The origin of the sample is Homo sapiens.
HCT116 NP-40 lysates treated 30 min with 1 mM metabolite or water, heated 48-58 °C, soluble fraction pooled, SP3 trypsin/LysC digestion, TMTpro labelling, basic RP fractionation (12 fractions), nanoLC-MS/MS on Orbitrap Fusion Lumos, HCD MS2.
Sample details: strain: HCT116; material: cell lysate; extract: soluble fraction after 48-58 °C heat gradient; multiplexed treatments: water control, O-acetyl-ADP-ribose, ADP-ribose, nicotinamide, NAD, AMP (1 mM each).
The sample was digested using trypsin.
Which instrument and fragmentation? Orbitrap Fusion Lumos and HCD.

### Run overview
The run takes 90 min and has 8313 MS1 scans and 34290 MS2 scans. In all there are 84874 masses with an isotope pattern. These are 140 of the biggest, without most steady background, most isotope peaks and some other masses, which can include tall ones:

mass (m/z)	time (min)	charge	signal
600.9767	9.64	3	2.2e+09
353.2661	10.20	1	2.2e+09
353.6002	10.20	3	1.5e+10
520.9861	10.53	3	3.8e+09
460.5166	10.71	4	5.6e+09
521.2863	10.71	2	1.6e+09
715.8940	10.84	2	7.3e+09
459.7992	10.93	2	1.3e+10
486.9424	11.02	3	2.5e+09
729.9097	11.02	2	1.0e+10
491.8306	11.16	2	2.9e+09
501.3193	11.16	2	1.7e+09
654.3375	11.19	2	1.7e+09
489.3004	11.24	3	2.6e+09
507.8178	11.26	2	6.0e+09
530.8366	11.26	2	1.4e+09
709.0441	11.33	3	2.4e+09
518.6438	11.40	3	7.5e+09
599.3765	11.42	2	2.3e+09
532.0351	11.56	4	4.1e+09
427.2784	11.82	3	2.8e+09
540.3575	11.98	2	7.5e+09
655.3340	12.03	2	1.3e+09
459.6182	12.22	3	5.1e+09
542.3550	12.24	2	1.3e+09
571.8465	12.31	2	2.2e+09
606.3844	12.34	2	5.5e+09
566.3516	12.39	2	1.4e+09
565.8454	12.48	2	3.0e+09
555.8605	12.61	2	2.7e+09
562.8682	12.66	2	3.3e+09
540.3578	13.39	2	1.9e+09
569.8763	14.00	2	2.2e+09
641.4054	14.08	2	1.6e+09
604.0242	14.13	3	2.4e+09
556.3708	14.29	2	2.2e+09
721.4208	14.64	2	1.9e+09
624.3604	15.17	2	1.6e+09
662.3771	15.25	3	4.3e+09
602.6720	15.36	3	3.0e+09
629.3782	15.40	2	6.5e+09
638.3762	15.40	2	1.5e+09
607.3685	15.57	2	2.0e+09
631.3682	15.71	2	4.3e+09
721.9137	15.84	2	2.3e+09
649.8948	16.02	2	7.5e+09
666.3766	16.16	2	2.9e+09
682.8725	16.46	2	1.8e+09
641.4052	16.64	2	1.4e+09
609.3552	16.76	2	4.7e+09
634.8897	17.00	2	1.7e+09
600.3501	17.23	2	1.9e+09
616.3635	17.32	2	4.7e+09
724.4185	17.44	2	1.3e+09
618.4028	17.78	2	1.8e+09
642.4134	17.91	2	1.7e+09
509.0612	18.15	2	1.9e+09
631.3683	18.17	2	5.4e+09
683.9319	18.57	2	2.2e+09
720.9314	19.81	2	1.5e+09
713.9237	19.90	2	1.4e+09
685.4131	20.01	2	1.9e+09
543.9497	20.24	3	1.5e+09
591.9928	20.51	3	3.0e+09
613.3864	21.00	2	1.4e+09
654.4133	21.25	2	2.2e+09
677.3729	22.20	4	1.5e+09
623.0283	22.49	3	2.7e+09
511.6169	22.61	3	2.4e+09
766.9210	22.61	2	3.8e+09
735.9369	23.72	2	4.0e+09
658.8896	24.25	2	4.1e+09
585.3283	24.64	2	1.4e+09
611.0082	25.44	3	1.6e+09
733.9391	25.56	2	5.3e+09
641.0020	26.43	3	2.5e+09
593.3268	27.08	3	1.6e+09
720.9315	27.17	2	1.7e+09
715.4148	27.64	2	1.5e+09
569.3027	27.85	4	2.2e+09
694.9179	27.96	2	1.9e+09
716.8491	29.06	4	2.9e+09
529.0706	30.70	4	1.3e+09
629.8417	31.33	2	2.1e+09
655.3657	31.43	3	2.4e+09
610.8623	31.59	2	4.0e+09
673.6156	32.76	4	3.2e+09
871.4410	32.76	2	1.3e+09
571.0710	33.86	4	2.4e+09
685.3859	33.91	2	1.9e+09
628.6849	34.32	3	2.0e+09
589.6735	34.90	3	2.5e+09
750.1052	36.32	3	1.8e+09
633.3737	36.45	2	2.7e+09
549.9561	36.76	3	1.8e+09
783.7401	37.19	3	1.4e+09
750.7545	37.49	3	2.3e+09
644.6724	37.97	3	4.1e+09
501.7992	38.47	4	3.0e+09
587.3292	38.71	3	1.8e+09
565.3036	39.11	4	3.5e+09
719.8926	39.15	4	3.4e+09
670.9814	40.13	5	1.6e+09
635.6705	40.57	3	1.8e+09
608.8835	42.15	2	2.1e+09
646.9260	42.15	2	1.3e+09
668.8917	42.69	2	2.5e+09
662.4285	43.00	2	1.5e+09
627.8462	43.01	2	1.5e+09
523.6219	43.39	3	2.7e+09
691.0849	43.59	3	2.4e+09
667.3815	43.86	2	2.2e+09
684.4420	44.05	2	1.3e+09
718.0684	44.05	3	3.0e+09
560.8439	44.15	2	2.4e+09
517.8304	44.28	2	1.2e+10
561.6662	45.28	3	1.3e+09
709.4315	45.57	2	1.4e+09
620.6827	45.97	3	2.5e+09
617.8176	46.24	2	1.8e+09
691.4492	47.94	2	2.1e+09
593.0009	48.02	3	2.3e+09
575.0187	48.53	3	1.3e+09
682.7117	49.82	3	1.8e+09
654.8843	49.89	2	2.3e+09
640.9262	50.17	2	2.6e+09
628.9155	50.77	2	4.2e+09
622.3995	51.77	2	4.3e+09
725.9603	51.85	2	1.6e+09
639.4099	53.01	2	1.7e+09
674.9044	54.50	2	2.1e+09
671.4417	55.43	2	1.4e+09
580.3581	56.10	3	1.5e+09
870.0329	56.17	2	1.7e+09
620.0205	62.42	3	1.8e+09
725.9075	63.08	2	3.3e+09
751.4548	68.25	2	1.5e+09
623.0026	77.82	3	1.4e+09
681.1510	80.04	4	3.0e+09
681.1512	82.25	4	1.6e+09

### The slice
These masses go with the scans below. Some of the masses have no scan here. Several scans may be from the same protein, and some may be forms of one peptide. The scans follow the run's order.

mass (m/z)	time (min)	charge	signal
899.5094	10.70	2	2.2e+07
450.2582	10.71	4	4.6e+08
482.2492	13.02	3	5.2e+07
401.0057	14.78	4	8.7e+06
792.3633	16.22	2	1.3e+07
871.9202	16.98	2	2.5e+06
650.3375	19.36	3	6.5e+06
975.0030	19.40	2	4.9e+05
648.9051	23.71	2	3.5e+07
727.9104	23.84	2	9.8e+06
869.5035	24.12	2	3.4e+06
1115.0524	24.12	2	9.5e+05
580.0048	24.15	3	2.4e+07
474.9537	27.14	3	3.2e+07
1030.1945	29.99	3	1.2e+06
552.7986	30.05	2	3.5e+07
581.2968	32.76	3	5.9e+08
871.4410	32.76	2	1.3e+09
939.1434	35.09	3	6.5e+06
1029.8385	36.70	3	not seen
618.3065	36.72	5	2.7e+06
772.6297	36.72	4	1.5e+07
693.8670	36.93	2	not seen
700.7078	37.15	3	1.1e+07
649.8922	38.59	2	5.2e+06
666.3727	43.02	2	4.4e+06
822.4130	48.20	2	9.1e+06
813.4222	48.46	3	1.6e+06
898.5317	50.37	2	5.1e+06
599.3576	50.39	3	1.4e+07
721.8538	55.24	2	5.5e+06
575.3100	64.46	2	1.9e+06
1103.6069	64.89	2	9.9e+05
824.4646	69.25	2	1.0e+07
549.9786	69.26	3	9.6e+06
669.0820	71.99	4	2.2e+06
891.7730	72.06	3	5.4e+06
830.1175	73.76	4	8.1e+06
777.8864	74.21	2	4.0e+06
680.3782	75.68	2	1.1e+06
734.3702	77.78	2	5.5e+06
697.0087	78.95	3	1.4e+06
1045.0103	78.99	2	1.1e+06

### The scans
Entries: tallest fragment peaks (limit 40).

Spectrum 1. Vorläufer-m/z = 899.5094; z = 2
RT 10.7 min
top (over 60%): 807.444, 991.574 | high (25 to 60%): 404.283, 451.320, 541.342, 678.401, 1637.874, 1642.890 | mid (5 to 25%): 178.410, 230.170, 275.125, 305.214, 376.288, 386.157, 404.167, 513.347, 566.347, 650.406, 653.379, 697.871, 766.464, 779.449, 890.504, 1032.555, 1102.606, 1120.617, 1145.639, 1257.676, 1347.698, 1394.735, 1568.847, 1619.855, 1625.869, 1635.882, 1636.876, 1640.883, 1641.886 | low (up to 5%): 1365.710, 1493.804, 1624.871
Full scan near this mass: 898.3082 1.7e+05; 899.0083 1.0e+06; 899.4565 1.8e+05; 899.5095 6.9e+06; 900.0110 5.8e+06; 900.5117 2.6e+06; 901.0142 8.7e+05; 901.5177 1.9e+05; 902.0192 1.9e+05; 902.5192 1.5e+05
Peptide: [+304.2071]-VHHEPQLSDK[+304.2071], near certain
From: Calumenin (CALU, O43852)
Ion assignments: y(1) = 451.320, y(2) = 566.347, y(3) = 653.379, y(4) = 766.464, y(6) = 991.574, y(7) = 1120.617, y(8) = 1257.676, y(9) = 1394.735, y(9)++ = 697.871, b(1) = 404.283, b(2) = 541.342, b(3) = 678.401, b(4) = 807.444, b(6) = 1032.555, b(7) = 1145.639, b(9) = 1347.698, y(7)-H2O = 1102.606, a(1) = 376.288, a(2) = 513.347, a(3) = 650.406, a(4) = 779.449, p-H2O++ = 890.504, int HH = 275.125, int HHE-H2O = 386.157, int HHE = 404.167, cleaved tag = 305.214

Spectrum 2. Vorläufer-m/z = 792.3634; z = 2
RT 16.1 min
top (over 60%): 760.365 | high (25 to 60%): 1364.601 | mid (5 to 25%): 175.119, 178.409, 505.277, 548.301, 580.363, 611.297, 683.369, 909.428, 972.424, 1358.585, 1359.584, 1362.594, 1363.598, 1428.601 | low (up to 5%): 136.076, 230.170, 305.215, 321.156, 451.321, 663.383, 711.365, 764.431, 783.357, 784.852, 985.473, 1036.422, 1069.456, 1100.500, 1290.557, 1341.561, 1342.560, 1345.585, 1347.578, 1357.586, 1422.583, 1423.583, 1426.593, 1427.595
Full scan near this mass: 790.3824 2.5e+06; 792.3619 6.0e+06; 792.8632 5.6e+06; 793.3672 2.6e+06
Peptide: [+304.2071]-GADYM[+15.9949]DC[+57.0215]LYR, very likely
From: Cullin-2 (CUL2, Q13617)
Ion assignments: y(1) = 175.119, y(4) = 611.297, y(7) = 1036.422, b(3) = 548.301, b(4) = 711.365, y(2)-NH3 = 321.156, y(7)-CH4SO = 972.424, b(6)-CH4SO = 909.428, b(7)-CH4SO = 1069.456, a(4) = 683.369, p-CH4SO++ = 760.365, p-H2O++ = 783.357, imm Y = 136.076, cleaved tag = 305.215

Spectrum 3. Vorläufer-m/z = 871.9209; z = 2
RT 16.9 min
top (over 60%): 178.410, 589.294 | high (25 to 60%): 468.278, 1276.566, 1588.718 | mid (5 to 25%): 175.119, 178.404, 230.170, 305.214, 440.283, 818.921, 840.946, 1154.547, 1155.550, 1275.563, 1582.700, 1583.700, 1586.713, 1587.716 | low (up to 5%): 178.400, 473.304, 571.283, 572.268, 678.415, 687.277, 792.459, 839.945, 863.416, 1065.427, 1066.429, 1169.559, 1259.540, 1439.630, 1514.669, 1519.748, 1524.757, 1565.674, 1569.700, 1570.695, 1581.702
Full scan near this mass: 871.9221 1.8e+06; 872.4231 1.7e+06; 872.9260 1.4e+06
Peptide: [+304.2071]-YPLNC[+57.0215]SDPTSER, very likely
From: Tyrosine-protein phosphatase non-receptor type 6 (PTPN6, P29350)
Ion assignments: y(1) = 175.119, y(5) = 589.294, y(9) = 1065.427, y(11) = 1275.563, b(1) = 468.278, b(3) = 678.415, b(4) = 792.459, b(7) = 1154.547, y(5)-H2O = 571.283, y(5)-NH3 = 572.268, a(1) = 440.283, int PLNC[+57.0215]SD = 687.277, cleaved tag = 305.214

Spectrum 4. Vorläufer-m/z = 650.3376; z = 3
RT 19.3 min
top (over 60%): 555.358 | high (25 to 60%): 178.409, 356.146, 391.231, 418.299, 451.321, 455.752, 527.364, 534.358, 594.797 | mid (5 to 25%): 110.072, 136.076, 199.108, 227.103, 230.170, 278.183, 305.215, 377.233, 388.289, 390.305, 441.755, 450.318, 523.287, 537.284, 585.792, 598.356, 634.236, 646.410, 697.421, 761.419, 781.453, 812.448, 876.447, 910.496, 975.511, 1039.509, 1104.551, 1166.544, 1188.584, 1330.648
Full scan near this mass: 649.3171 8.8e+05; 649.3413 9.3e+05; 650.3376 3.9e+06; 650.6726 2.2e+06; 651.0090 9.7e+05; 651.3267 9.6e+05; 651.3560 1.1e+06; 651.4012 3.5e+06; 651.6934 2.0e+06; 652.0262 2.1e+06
Peptide: [+304.2071]-LHPEEYDYM[+15.9949]K[+304.2071], near certain
From: Calumenin (CALU, O43852)
Ion assignments: y(1) = 451.321, y(2) = 598.356, y(3) = 761.419, y(4) = 876.447, y(5) = 1039.509, b(1) = 418.299, b(2) = 555.358, b(2)++ = 278.183, b(4) = 781.453, b(4)++ = 391.231, b(5) = 910.496, b(5)++ = 455.752, b(6)++ = 537.284, b(7) = 1188.584, b(7)++ = 594.797, y(2)-CH4SO = 534.358, y(3)-CH4SO = 697.421, y(4)-CH4SO = 812.448, y(5)-CH4SO = 975.511, y(6)-CH4SO = 1104.551, y(8)-CH4SO = 1330.648, b(7)-H2O++ = 585.792, a(1) = 390.305, a(2) = 527.364, int PE-CO = 199.108, int PE = 227.103, int PEE = 356.146, int PEEYD = 634.236, imm H = 110.072, imm Y = 136.076, cleaved tag = 305.215

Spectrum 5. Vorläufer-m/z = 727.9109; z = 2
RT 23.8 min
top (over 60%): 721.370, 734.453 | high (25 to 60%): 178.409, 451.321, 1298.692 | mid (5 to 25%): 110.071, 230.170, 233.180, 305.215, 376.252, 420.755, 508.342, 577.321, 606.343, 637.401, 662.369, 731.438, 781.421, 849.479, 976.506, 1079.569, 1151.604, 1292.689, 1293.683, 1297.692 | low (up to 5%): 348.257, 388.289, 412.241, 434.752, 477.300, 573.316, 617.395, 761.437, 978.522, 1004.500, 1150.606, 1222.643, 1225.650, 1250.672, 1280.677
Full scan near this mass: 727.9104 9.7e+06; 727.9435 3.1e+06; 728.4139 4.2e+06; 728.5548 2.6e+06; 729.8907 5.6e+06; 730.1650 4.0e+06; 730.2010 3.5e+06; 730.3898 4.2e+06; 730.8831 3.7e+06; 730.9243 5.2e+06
Peptide: [+304.2071]-ATEDPWK[+304.2071], near certain
From: S-formylglutathione hydrolase (ESD, P10768)
Ion assignments: y(1) = 451.321, y(2) = 637.401, y(3) = 734.453, y(4) = 849.479, y(5) = 978.522, y(6) = 1079.569, b(1) = 376.252, b(2) = 477.300, b(3) = 606.343, b(4) = 721.370, b(6) = 1004.500, a(1) = 348.257, a(6) = 976.506, cleaved tag = 305.215

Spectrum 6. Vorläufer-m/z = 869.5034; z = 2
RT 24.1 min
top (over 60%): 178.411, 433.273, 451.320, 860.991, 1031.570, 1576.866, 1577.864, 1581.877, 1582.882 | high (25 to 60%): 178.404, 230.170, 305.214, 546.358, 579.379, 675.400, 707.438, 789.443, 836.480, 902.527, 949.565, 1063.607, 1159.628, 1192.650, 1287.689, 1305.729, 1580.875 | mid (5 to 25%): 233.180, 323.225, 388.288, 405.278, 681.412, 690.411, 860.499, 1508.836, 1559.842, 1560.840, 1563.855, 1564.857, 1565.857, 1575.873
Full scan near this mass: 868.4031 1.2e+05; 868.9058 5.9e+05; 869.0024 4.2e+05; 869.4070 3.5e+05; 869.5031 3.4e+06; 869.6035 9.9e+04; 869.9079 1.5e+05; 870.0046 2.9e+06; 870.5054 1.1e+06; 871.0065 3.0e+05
Peptide: [+304.2071]-QLENLEQQK[+304.2071], near certain
From: V-type proton ATPase subunit H (ATP6V1H, Q9UI12)
Ion assignments: y(1) = 451.320, y(2) = 579.379, y(3) = 707.438, y(4) = 836.480, y(5) = 949.565, y(6) = 1063.607, y(7) = 1192.650, y(8) = 1305.729, b(1) = 433.273, b(2) = 546.358, b(3) = 675.400, b(4) = 789.443, b(5) = 902.527, b(6) = 1031.570, b(7) = 1159.628, b(8) = 1287.689, y(3)-NH3 = 690.411, a(1) = 405.278, p-H2O++ = 860.499, p-NH3++ = 860.991, cleaved tag = 305.214

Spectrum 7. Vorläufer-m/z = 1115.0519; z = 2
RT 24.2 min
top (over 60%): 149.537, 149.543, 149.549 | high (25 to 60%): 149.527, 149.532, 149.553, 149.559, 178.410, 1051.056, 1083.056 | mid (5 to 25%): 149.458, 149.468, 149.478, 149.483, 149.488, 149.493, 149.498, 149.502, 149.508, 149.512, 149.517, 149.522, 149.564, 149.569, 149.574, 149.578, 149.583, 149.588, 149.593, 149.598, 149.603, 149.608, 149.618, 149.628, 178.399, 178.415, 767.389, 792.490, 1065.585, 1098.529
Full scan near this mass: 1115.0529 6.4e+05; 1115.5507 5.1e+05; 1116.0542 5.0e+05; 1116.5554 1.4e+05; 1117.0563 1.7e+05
Peptide: [+304.2071]-M[+15.9949]YTDM[+15.9949]SVSADLNNK[+304.2071], toss-up
From: Cullin-2 (CUL2, Q13617), if the peptide is right
Ion assignments: y(4) = 792.490, y(7) = 1065.585, b(4)-CH4SO = 767.389, p-CH4SO++ = 1083.056

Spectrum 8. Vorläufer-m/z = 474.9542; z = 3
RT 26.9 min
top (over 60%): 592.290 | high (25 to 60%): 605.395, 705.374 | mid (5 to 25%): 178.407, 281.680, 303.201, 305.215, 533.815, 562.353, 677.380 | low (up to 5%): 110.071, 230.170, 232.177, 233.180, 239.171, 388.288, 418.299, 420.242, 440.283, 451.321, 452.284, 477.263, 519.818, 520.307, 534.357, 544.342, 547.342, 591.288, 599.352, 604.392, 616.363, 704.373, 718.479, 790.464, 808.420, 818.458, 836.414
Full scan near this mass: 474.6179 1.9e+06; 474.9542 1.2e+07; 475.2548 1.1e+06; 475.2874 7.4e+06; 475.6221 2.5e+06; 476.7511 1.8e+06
Peptide: [+304.2071]-DGDLIAT[-18.0106]K[+304.2071], very likely
From: Calumenin (CALU, O43852)
Ion assignments: y(1) = 451.321, y(2) = 534.357, y(3) = 605.395, y(3)++ = 303.201, y(4) = 718.479, b(1) = 420.242, b(2) = 477.263, b(3) = 592.290, b(4) = 705.374, b(5) = 818.458, a(4) = 677.380, a(5) = 790.464, cleaved tag = 305.215

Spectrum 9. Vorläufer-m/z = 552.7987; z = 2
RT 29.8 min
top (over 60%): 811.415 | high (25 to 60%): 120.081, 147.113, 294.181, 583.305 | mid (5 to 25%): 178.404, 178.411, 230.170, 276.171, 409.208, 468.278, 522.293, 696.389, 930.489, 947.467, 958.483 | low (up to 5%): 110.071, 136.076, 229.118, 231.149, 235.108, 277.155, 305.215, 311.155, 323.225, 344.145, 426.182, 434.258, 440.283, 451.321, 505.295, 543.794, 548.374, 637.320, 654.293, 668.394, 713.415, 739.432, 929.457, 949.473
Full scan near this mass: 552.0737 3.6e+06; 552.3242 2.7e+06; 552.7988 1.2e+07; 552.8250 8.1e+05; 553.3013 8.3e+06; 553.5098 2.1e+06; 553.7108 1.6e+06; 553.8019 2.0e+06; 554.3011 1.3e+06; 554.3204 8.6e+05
Peptide: [+304.2071]-YDLFVGS, likely
From: Calumenin (CALU, O43852), if the peptide is right
Ion assignments: y(4) = 409.208, y(5) = 522.293, y(6) = 637.320, b(1) = 468.278, b(2) = 583.305, b(3) = 696.389, a(1) = 440.283, a(3) = 668.394, p-H2O++ = 543.794, imm F = 120.081, imm Y = 136.076, cleaved tag = 305.215

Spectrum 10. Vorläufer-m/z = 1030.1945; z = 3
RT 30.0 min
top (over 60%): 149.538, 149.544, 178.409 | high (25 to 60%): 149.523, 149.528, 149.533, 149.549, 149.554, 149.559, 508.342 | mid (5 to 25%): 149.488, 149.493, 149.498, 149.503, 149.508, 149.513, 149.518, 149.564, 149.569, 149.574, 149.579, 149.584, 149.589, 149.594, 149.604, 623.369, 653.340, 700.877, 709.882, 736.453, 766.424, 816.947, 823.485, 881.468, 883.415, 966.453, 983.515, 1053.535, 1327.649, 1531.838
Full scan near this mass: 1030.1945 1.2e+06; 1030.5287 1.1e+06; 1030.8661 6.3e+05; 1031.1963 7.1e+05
Peptide: [+304.2071]-RPSPSSQSSSLLTESEQC[+57.0215]SLDGK[+304.2071], very likely
From: Endoribonuclease ZC3H12A (ZC3H12A, Q5D1E8)
Ion assignments: y(2) = 508.342, y(3) = 623.369, y(4) = 736.453, y(5) = 823.485, y(6) = 983.515, y(9) = 1327.649, b(10)++ = 653.340, b(11)++ = 709.882, b(12) = 1531.838, b(12)++ = 766.424, b(13)++ = 816.947, b(14)++ = 881.468, b(17)++ = 1053.535, b(11)-H2O++ = 700.877

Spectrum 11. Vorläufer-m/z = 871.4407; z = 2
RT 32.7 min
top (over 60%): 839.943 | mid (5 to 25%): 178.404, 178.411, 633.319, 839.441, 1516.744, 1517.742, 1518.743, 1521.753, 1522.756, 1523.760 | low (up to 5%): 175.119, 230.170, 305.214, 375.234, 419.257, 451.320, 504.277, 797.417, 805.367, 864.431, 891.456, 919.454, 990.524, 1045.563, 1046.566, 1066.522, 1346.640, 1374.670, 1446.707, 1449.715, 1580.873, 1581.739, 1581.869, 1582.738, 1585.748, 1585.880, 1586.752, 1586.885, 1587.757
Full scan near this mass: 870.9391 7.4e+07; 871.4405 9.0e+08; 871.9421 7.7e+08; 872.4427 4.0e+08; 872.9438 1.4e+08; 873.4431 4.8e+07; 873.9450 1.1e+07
Peptide: [+304.2071]-PM[+15.9949]QFLGDEETVR, very likely
From: Phosphoglycerate mutase 1 (PGAM1, P18669) (or a close relative)
Ion assignments: y(1) = 175.119, y(3) = 375.234, y(4) = 504.277, y(5) = 633.319, y(7) = 805.367, b(7)-CH4SO = 1045.563, p-CH4SO++ = 839.441, cleaved tag = 305.214, b(7)-CH4SO isotope = 1046.566

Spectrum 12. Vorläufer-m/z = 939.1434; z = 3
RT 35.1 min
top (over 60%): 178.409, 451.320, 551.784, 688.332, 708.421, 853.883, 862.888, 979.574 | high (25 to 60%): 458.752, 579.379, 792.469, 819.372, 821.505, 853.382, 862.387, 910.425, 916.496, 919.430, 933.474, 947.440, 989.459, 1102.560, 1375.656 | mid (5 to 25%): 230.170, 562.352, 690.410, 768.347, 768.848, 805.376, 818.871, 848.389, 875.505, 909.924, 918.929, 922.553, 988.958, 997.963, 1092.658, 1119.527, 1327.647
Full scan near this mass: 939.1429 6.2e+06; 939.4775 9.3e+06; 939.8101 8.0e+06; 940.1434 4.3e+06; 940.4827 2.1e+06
Peptide: [+304.2071]-WRPGDADGTDC[+57.0215]TSIGTIEQK[+304.2071], near certain
From: Death-inducer obliterator 1 (DIDO1, Q9BTC0)
Ion assignments: y(1) = 451.320, y(2) = 579.379, y(3) = 708.421, y(4) = 821.505, y(5) = 922.553, y(6) = 979.574, y(7) = 1092.658, b(5) = 916.496, b(5)++ = 458.752, b(7) = 1102.560, b(7)++ = 551.784, b(10) = 1375.656, b(10)++ = 688.332, b(11)++ = 768.347, b(12)++ = 818.871, b(13)++ = 862.387, b(14)++ = 918.929, b(15)++ = 947.440, b(16)++ = 997.963, y(2)-NH3 = 562.352, y(3)-H2O = 690.410, b(13)-H2O++ = 853.382, b(14)-H2O++ = 909.924, b(16)-H2O++ = 988.958, b(16)-NH3++ = 989.459, p-NH3+++ = 933.474, b(11)++ isotope = 768.848, b(12)++ isotope = 819.372, b(13)-H2O++ isotope = 853.883, b(13)++ isotope = 862.888, b(14)-H2O++ isotope = 910.425, b(14)++ isotope = 919.430

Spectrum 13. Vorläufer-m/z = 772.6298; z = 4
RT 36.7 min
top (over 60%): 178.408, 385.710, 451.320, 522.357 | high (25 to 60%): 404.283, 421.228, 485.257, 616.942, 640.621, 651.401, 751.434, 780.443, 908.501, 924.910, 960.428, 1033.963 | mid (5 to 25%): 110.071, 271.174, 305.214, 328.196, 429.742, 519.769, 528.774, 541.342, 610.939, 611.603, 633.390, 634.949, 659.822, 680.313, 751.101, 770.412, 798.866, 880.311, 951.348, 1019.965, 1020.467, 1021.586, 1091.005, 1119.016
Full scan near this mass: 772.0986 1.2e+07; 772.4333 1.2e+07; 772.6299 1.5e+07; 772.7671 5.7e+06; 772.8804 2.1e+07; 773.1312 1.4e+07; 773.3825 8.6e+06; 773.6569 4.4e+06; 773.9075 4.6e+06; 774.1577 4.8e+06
Peptide: [+304.2071]-VHNDAQSFDYDHDAFLGAEEAK[+304.2071], near certain
From: Calumenin (CALU, O43852)
Ion assignments: y(1) = 451.320, y(2) = 522.357, y(3) = 651.401, y(4) = 780.443, y(6) = 908.501, y(7) = 1021.586, b(1) = 404.283, b(2) = 541.342, b(2)++ = 271.174, b(3)++ = 328.196, b(4) = 770.412, b(4)++ = 385.710, b(5)++ = 421.228, b(6)++ = 485.257, b(7)++ = 528.774, b(9)++ = 659.822, b(11)++ = 798.866, b(13)++ = 924.910, b(13)+++ = 616.942, b(14)++ = 960.428, b(14)+++ = 640.621, b(15)++ = 1033.963, b(17)++ = 1119.016, y(3)-H2O = 633.390, b(7)-H2O++ = 519.769, imm H = 110.071, cleaved tag = 305.214

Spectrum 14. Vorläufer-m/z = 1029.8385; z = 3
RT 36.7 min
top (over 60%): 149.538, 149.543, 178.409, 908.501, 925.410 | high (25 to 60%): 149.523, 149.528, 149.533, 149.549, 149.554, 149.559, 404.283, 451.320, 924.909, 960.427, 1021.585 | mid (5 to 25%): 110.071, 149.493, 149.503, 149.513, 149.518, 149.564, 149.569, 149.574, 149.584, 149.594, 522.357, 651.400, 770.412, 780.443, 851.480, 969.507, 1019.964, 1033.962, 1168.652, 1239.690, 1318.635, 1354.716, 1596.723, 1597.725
Same neutral mass as scan 13, at another charge and at about the same time. Recurring here: that scan's b(14)++, b(15)++, y(1), y(2), y(3), y(4), y(6) and y(7).
Peptide: [+304.2071]-VHNDAQSFDYDHDAFLGAEEAK[+304.2071], near certain
From: Calumenin (CALU, O43852)
Ion assignments: y(1) = 451.320, y(2) = 522.357, y(3) = 651.400, y(4) = 780.443, y(5) = 851.480, y(6) = 908.501, y(7) = 1021.585, y(8) = 1168.652, y(9) = 1239.690, y(10) = 1354.716, b(1) = 404.283, b(4) = 770.412, b(6) = 969.507, b(9) = 1318.635, b(11) = 1596.723, b(13)++ = 924.909, b(14)++ = 960.427, b(15)++ = 1033.962, imm H = 110.071, b(13)++ isotope = 925.410, b(11) isotope = 1597.725

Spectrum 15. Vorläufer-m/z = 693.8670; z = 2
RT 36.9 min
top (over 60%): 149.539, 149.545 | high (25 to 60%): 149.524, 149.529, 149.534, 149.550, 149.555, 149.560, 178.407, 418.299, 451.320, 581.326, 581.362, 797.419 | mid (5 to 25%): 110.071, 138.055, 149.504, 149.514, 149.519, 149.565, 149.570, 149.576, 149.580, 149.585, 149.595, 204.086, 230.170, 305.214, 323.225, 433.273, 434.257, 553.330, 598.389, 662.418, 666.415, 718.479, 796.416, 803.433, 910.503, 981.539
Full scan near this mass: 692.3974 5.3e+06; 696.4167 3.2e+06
Peptide: no confident match

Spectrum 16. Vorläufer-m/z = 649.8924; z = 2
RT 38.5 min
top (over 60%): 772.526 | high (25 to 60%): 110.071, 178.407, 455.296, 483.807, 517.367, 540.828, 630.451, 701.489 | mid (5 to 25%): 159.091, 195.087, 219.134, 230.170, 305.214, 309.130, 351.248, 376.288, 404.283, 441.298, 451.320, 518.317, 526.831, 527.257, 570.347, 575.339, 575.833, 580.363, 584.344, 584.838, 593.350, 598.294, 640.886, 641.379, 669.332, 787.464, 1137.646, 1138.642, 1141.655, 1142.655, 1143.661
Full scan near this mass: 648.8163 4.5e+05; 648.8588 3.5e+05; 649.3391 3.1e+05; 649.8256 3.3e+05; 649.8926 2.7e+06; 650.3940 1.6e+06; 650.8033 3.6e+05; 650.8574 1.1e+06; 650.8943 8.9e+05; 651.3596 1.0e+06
Peptide: [+304.2071]-VLIAAHGNSL, near certain
From: Phosphoglycerate mutase 1 (PGAM1, P18669) (or a close relative)
Ion assignments: y(2) = 219.134, y(5) = 527.257, y(6) = 598.294, y(7) = 669.332, b(1) = 404.283, b(2) = 517.367, b(3) = 630.451, b(4) = 701.489, b(5) = 772.526, b(6)++ = 455.296, b(7)++ = 483.807, b(8)++ = 540.828, b(9)++ = 584.344, b(9)-H2O++ = 575.339, b(9)-NH3++ = 575.833, a(1) = 376.288, p-H2O++ = 640.886, p-NH3++ = 641.379, int HG = 195.087, int HGN = 309.130, imm H = 110.071, cleaved tag = 305.214

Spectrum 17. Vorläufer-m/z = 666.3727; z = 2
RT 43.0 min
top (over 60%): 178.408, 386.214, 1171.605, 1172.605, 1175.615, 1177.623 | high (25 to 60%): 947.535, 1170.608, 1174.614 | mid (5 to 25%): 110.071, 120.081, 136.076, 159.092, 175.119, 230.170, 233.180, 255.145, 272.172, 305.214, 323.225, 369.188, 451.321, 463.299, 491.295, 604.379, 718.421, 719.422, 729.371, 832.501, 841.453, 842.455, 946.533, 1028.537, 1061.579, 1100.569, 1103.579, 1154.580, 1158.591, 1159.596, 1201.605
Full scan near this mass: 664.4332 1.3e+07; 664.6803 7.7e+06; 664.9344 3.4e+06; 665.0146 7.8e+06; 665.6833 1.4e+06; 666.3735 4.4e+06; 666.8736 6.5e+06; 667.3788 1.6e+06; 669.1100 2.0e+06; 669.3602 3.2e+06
Peptide: [+304.2071]-WLNLDNPR, near certain
From: N-acetylglucosamine-1-phosphotransferase subunits alpha/beta (GNPTAB, Q3T906)
Ion assignments: y(1) = 175.119, y(2) = 272.172, y(3) = 386.214, y(7) = 841.453, b(1) = 491.295, b(2) = 604.379, b(3) = 718.421, b(5) = 946.533, y(2)-NH3 = 255.145, y(3)-NH3 = 369.188, a(1) = 463.299, imm W = 159.092, cleaved tag = 305.214

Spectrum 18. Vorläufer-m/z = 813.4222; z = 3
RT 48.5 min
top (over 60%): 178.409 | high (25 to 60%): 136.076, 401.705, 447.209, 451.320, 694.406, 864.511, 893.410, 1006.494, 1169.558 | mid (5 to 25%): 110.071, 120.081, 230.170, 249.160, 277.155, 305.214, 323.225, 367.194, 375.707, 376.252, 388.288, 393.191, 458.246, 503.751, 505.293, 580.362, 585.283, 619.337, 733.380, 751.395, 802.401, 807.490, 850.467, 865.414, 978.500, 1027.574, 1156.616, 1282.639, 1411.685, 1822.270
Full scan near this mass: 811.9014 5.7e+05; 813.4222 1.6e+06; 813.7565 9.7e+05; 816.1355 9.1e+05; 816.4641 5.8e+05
Peptide: [+304.2071]-AENNC[+57.0215]LYIEYGINEK[+304.2071], near certain
From: Sterile alpha motif domain-containing protein 9 (SAMD9, Q5K651)
Ion assignments: y(1) = 451.320, y(2) = 580.362, y(3) = 694.406, y(4) = 807.490, y(5) = 864.511, y(6) = 1027.574, y(7) = 1156.616, b(1) = 376.252, b(2) = 505.293, b(3) = 619.337, b(4) = 733.380, b(5) = 893.410, b(6) = 1006.494, b(7) = 1169.558, b(8) = 1282.639, b(9) = 1411.685, a(5) = 865.414, a(6) = 978.500, int LY-CO = 249.160, int LY = 277.155, imm Y = 136.076, cleaved tag = 305.214

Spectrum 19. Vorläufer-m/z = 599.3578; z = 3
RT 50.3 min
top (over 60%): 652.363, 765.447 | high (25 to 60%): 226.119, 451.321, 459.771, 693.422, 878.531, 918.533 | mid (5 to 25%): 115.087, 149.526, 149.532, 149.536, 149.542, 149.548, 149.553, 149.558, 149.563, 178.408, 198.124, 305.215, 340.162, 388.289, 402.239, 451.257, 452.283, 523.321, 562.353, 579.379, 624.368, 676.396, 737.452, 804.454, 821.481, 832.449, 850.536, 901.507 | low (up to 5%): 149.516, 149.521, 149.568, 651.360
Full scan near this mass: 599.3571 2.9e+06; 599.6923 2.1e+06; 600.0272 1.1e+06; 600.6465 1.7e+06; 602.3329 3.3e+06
Peptide: [+304.2071]-FAEIIPQNQK[+304.2071], near certain
From: ATP synthase peripheral stalk subunit d, mitochondrial (ATP5PD, O75947)
Ion assignments: y(1) = 451.321, y(2) = 579.379, y(3) = 693.422, y(4) = 821.481, y(5) = 918.533, y(5)++ = 459.771, b(1) = 452.283, b(2) = 523.321, b(3) = 652.363, b(4) = 765.447, b(5) = 878.531, y(2)-NH3 = 562.353, y(3)-NH3 = 676.396, y(4)-NH3 = 804.454, y(5)-NH3 = 901.507, y(5)-NH3++ = 451.257, a(3) = 624.368, a(4) = 737.452, a(5) = 850.536, int PQ-CO = 198.124, int PQ = 226.119, int PQN = 340.162, cleaved tag = 305.215

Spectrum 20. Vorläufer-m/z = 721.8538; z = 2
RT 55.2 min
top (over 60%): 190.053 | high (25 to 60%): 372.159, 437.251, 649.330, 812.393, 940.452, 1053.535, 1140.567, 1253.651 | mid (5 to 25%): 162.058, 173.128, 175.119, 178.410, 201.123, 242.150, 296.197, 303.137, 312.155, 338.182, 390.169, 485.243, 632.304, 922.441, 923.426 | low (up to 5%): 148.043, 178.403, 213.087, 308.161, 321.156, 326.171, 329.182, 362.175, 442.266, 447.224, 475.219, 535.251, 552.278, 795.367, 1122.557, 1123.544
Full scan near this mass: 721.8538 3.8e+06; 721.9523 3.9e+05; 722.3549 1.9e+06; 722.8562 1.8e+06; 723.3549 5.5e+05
Peptide: [+42.0106]-M[+15.9949]LSLQYPDVYR, near certain
From: Prolyl endopeptidase (PREP, P48147)
Ion assignments: y(1) = 175.119, y(2) = 338.182, y(3) = 437.251, y(4) = 552.278, y(5) = 649.330, y(6) = 812.393, y(7) = 940.452, y(8) = 1053.535, y(9) = 1140.567, y(10) = 1253.651, b(1) = 190.053, b(2) = 303.137, b(3) = 390.169, y(2)-NH3 = 321.156, y(4)-NH3 = 535.251, y(5)-NH3 = 632.304, y(6)-NH3 = 795.367, y(7)-H2O = 922.441, y(7)-NH3 = 923.426, y(9)-H2O = 1122.557, y(9)-NH3 = 1123.544, b(3)-CH4SO = 326.171, b(3)-H2O = 372.159, b(4)-H2O = 485.243, a(1) = 162.058, a(3) = 362.175, int LS-CO = 173.128, int LS = 201.123, int PD = 213.087, int LQ = 242.150, int PDV = 312.155, int SLQ = 329.182, int LSLQ = 442.266, int YPDV = 475.219

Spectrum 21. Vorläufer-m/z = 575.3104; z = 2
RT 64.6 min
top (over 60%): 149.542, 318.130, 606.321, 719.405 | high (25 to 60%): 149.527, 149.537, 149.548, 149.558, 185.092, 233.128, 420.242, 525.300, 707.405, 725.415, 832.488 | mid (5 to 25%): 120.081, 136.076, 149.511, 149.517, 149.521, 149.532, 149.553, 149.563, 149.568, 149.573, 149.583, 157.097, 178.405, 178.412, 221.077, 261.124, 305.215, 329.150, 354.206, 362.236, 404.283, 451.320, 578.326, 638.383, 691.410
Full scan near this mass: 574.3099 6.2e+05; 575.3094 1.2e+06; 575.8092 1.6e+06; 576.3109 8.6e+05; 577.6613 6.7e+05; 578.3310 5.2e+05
Peptide: [+304.2071]-DWILPSD, very likely
From: Calumenin (CALU, O43852)
Ion assignments: y(2) = 221.077, y(3) = 318.130, b(1) = 420.242, b(2) = 606.321, b(3) = 719.405, b(4) = 832.488, a(2) = 578.326, a(3) = 691.410, cleaved tag = 305.215

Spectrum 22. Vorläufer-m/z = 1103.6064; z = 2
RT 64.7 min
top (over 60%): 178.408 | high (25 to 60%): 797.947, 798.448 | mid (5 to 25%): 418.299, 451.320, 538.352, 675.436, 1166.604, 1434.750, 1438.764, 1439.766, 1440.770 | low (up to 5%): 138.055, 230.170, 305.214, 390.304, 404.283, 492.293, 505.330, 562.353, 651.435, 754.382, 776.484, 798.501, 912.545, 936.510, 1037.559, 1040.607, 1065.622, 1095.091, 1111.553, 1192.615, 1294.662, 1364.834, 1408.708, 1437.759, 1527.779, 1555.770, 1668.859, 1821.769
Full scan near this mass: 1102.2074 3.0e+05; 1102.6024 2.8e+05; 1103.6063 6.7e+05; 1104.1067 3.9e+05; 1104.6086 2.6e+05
Peptide: [+304.2071]-LSGLTC[+57.0215]TEQNFISK[+304.2071], near certain
From: S-formylglutathione hydrolase (ESD, P10768)
Ion assignments: y(1) = 451.320, y(2) = 538.352, y(3) = 651.435, y(4) = 798.501, y(5) = 912.545, y(6) = 1040.607, b(1) = 418.299, b(2) = 505.330, b(3) = 562.353, b(4) = 675.436, b(5) = 776.484, b(6) = 936.510, b(7) = 1037.559, b(8) = 1166.604, b(9) = 1294.662, b(10) = 1408.708, b(11) = 1555.770, b(12) = 1668.859, a(1) = 390.304, a(11) = 1527.779, p-NH3++ = 1095.091, cleaved tag = 305.214

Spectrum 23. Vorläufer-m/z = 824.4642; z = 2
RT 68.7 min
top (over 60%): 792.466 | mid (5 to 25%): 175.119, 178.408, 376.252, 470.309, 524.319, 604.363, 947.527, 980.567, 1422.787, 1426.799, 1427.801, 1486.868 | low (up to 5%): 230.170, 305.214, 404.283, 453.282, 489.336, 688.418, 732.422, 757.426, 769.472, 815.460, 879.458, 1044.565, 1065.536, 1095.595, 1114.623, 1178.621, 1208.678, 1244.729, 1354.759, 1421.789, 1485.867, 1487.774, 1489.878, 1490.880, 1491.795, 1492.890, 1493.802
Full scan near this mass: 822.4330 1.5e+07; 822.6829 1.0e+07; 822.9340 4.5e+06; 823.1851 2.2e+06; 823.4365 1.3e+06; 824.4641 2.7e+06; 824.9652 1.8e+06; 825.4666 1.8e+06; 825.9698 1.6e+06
Peptide: [+304.2071]-AIDQM[+15.9949]WLPVVR, near certain
From: Phosphoglycerate mutase 1 (PGAM1, P18669) (or a close relative)
Ion assignments: y(1) = 175.119, y(4) = 470.309, y(6) = 769.472, y(8) = 1044.565, b(1) = 376.252, b(2) = 489.336, b(3) = 604.363, b(4) = 732.422, b(5) = 879.458, b(6) = 1065.536, b(7) = 1178.621, y(4)-NH3 = 453.282, y(8)-CH4SO = 980.567, y(9)-CH4SO = 1095.595, y(10)-CH4SO = 1208.678, b(7)-CH4SO = 1114.623, p-CH4SO++ = 792.466, p-H2O++ = 815.460, cleaved tag = 305.214

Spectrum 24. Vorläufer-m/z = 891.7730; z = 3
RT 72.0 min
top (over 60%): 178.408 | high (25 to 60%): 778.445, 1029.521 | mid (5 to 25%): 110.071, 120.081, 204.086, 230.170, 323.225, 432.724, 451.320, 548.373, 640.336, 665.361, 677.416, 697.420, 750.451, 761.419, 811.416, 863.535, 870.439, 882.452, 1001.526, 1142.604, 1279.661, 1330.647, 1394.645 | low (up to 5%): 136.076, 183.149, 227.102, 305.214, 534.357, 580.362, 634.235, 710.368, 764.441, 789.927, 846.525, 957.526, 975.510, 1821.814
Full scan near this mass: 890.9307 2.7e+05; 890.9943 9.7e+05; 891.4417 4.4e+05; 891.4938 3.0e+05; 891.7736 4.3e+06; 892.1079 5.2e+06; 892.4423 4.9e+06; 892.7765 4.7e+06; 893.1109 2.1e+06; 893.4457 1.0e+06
Against scan 4, this peptide measures about 724.31 Da heavier. Shared peaks include that scan's y(1) and y(3). Shifted by that mass, divided by the ion's charge: that scan's b(1) to 1142.604 (b(7) here), b(2) to 1279.661 (b(8) here), b(2)++ to 640.336 (b(8)++ here).
Peptide: [+304.2071]-EEFTAFLHPEEYDYM[+15.9949]K[+304.2071], near certain
From: Calumenin (CALU, O43852)
Ion assignments: y(1) = 451.320, y(3) = 761.419, y(8) = 1394.645, b(3) = 710.368, b(4) = 811.416, b(5) = 882.452, b(6) = 1029.521, b(7) = 1142.604, b(8) = 1279.661, b(8)++ = 640.336, y(2)-CH4SO = 534.357, y(3)-CH4SO = 697.420, y(5)-CH4SO = 975.510, y(8)-CH4SO = 1330.647, a(6) = 1001.526, p-CH4SO+++ = 870.439, int PEEYD = 634.235, imm H = 110.071, imm F = 120.081, imm Y = 136.076, cleaved tag = 305.214

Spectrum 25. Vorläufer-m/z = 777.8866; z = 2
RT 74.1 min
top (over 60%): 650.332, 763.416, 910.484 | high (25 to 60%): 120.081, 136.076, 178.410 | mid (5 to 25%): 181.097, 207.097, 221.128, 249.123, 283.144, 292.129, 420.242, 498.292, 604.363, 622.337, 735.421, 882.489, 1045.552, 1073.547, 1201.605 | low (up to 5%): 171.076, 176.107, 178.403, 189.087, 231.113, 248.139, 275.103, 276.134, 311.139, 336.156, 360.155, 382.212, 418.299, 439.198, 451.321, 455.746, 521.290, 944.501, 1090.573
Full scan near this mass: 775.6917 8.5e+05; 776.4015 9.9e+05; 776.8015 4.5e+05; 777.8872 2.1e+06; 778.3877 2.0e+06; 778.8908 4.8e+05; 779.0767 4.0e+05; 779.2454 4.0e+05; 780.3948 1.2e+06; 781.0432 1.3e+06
Peptide: [+304.2071]-DTEIFYQFTS, near certain
From: Prolyl endopeptidase (PREP, P48147)
Ion assignments: y(2) = 207.097, b(1) = 420.242, b(2) = 521.290, b(3) = 650.332, b(4) = 763.416, b(5) = 910.484, b(6) = 1073.547, b(7) = 1201.605, y(2)-H2O = 189.087, y(3)-H2O = 336.156, a(3) = 622.337, a(4) = 735.421, a(5) = 882.489, a(6) = 1045.552, int FT-CO = 221.128, int FT-H2O = 231.113, int QF-CO = 248.139, int FT = 249.123, int QF = 276.134, int FY-CO = 283.144, int YQ = 292.129, int FY = 311.139, int FYQ = 439.198, imm F = 120.081, imm Y = 136.076

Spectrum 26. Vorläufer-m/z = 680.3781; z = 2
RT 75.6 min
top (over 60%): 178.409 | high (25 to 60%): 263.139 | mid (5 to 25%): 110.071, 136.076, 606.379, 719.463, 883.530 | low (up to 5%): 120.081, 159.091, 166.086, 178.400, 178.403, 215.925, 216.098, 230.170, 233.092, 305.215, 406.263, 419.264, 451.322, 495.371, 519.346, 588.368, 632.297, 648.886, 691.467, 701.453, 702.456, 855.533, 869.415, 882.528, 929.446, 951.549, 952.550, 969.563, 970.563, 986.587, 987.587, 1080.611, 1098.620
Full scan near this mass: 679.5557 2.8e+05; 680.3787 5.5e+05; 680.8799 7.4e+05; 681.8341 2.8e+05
Peptide: [+304.2071]-TLSLYSQPF, near certain
From: TNF receptor-associated factor 3 (TRAF3, Q13114)
Ion assignments: y(1) = 166.086, y(2) = 263.139, b(1) = 406.263, b(2) = 519.346, b(3) = 606.379, b(4) = 719.463, b(5) = 882.528, b(6) = 969.563, b(3)-H2O = 588.368, b(4)-H2O = 701.453, b(6)-H2O = 951.549, a(4) = 691.467, imm F = 120.081, imm Y = 136.076, cleaved tag = 305.215

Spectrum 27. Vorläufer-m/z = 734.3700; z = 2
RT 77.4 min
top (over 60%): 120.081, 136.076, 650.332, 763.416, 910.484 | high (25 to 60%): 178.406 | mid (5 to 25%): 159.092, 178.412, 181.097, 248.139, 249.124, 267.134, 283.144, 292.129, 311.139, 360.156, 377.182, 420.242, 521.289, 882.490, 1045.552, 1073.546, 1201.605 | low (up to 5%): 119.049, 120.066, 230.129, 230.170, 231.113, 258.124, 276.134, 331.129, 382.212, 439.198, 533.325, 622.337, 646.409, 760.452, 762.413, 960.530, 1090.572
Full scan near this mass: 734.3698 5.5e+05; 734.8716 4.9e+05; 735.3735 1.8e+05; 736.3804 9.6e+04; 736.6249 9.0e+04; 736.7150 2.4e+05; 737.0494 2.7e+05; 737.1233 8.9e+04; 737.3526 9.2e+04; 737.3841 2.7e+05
Relative to scan 25, this peptide measures about 87.03 Da lighter. The peaks in common include scan 25's b(1), b(2), b(3), b(4), b(5), b(6) and b(7). Shifted by that mass: that scan's y(2) to 120.066 (y(1) here).
Peptide: [+304.2071]-DTEIFYQFT, near certain
From: Prolyl endopeptidase (PREP, P48147)
Ion assignments: y(1) = 120.066, y(2) = 267.134, b(1) = 420.242, b(2) = 521.289, b(3) = 650.332, b(4) = 763.416, b(5) = 910.484, b(6) = 1073.546, b(7) = 1201.605, y(2)-H2O = 249.124, y(3)-H2O = 377.182, a(3) = 622.337, a(5) = 882.490, a(6) = 1045.552, int QF-CO = 248.139, int QF = 276.134, int FY-CO = 283.144, int YQ = 292.129, int FY = 311.139, int FYQ = 439.198, imm F = 120.081, imm Y = 136.076

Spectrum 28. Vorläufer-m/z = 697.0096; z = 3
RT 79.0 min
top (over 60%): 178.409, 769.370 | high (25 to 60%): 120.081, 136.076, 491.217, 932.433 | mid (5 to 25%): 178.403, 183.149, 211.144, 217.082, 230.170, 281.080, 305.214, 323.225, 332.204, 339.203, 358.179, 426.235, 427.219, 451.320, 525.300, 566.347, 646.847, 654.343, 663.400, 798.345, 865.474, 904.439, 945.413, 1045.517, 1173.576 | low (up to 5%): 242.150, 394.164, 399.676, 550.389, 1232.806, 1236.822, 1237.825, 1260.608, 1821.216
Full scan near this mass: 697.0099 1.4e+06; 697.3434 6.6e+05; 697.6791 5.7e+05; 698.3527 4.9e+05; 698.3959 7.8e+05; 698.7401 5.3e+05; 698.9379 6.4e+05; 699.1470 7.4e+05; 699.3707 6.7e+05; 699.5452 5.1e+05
Peptide: [+304.2071]-GYEDYLQSPLQPLM[+15.9949]D, near certain
From: Protein arginine N-methyltransferase 5 (PRMT5, O14744)
Ion assignments: y(2) = 281.080, y(3) = 394.164, y(4) = 491.217, b(2) = 525.300, b(3) = 654.343, b(4) = 769.370, b(5) = 932.433, b(6) = 1045.517, b(7) = 1173.576, b(8) = 1260.608, y(2)-CH4SO = 217.082, y(4)-CH4SO = 427.219, a(5) = 904.439, int PL-CO = 183.149, int PL = 211.144, int LQ = 242.150, int PLQ = 339.203, int PLM[+15.9949] = 358.179, int LQSP = 426.235, imm Y = 136.076, cleaved tag = 305.214

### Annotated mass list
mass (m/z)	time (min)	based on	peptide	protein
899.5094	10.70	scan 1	[+304.2071]-VHHEPQLSDK[+304.2071]	CALU
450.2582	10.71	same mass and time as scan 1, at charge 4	[+304.2071]-VHHEPQLSDK[+304.2071]	CALU
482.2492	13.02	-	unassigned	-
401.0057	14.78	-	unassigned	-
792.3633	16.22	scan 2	[+304.2071]-GADYM[+15.9949]DC[+57.0215]LYR	CUL2
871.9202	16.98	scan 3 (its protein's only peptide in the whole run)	[+304.2071]-YPLNC[+57.0215]SDPTSER	PTPN6 (rests on one peptide)
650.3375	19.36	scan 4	[+304.2071]-LHPEEYDYM[+15.9949]K[+304.2071]	CALU
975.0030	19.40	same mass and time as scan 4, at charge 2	[+304.2071]-LHPEEYDYM[+15.9949]K[+304.2071]	CALU
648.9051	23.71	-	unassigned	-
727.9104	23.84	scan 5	[+304.2071]-ATEDPWK[+304.2071]	ESD
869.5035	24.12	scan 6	[+304.2071]-QLENLEQQK[+304.2071]	ATP6V1H
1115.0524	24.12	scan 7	[+304.2071]-M[+15.9949]YTDM[+15.9949]SVSADLNNK[+304.2071] (uncertain)	CUL2, if the peptide is right
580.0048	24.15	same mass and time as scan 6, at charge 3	[+304.2071]-QLENLEQQK[+304.2071]	ATP6V1H
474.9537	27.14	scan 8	[+304.2071]-DGDLIAT[-18.0106]K[+304.2071]	CALU
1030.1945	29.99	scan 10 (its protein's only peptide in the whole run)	[+304.2071]-RPSPSSQSSSLLTESEQC[+57.0215]SLDGK[+304.2071]	ZC3H12A (rests on one peptide)
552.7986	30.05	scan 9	[+304.2071]-YDLFVGS (uncertain)	CALU, if the peptide is right
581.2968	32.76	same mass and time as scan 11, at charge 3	[+304.2071]-PM[+15.9949]QFLGDEETVR	PGAM1 (or a close relative)
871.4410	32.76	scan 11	[+304.2071]-PM[+15.9949]QFLGDEETVR	PGAM1 (or a close relative)
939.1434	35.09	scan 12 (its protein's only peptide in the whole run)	[+304.2071]-WRPGDADGTDC[+57.0215]TSIGTIEQK[+304.2071]	DIDO1 (rests on one peptide)
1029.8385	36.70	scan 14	[+304.2071]-VHNDAQSFDYDHDAFLGAEEAK[+304.2071]	CALU
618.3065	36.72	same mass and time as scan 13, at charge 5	[+304.2071]-VHNDAQSFDYDHDAFLGAEEAK[+304.2071]	CALU
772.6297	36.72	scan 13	[+304.2071]-VHNDAQSFDYDHDAFLGAEEAK[+304.2071]	CALU
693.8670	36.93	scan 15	unassigned	-
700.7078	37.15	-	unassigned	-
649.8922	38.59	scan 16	[+304.2071]-VLIAAHGNSL	PGAM1 (or a close relative)
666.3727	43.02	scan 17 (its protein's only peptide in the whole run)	[+304.2071]-WLNLDNPR	GNPTAB (rests on one peptide)
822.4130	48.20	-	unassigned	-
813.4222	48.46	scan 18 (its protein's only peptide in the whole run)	[+304.2071]-AENNC[+57.0215]LYIEYGINEK[+304.2071]	SAMD9 (rests on one peptide)
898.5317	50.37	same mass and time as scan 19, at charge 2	[+304.2071]-FAEIIPQNQK[+304.2071]	ATP5PD
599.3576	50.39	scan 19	[+304.2071]-FAEIIPQNQK[+304.2071]	ATP5PD
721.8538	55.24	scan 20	[+42.0106]-M[+15.9949]LSLQYPDVYR	PREP
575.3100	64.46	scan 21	[+304.2071]-DWILPSD	CALU
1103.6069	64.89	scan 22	[+304.2071]-LSGLTC[+57.0215]TEQNFISK[+304.2071]	ESD
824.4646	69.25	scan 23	[+304.2071]-AIDQM[+15.9949]WLPVVR	PGAM1 (or a close relative)
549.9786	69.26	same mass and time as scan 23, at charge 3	[+304.2071]-AIDQM[+15.9949]WLPVVR	PGAM1 (or a close relative)
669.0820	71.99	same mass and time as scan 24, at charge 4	[+304.2071]-EEFTAFLHPEEYDYM[+15.9949]K[+304.2071]	CALU
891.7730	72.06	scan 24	[+304.2071]-EEFTAFLHPEEYDYM[+15.9949]K[+304.2071]	CALU
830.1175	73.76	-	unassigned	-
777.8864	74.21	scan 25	[+304.2071]-DTEIFYQFTS	PREP
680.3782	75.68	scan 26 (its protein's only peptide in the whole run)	[+304.2071]-TLSLYSQPF	TRAF3 (rests on one peptide)
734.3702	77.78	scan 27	[+304.2071]-DTEIFYQFT	PREP
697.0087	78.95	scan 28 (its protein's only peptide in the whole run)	[+304.2071]-GYEDYLQSPLQPLM[+15.9949]D	PRMT5 (rests on one peptide)
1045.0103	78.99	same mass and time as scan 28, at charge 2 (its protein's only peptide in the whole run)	[+304.2071]-GYEDYLQSPLQPLM[+15.9949]D	PRMT5 (rests on one peptide)

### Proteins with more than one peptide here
- Scans 1, 4, 8, 13, 14, 21 and 24: 6 peptides of Calumenin (CALU, O43852). These scans cover residues 28-59, 166-189 and 256-262 of its 315 residues. Scan 9 may belong here too.
- Scans 5 and 22: 2 peptides of S-formylglutathione hydrolase (ESD, P10768). These scans cover residues 51-64 and 109-115 of its 282 residues.
- Scans 11, 16 and 23: 3 peptides of Phosphoglycerate mutase 1 (PGAM1, P18669). These scans cover residues 73-83, 181-190 and 229-240 of its 254 residues. Each could also come from a close relative.
- Scans 20, 25 and 27: 3 peptides of Prolyl endopeptidase (PREP, P48147). These scans cover residues 1-11 and 391-400 of its 710 residues.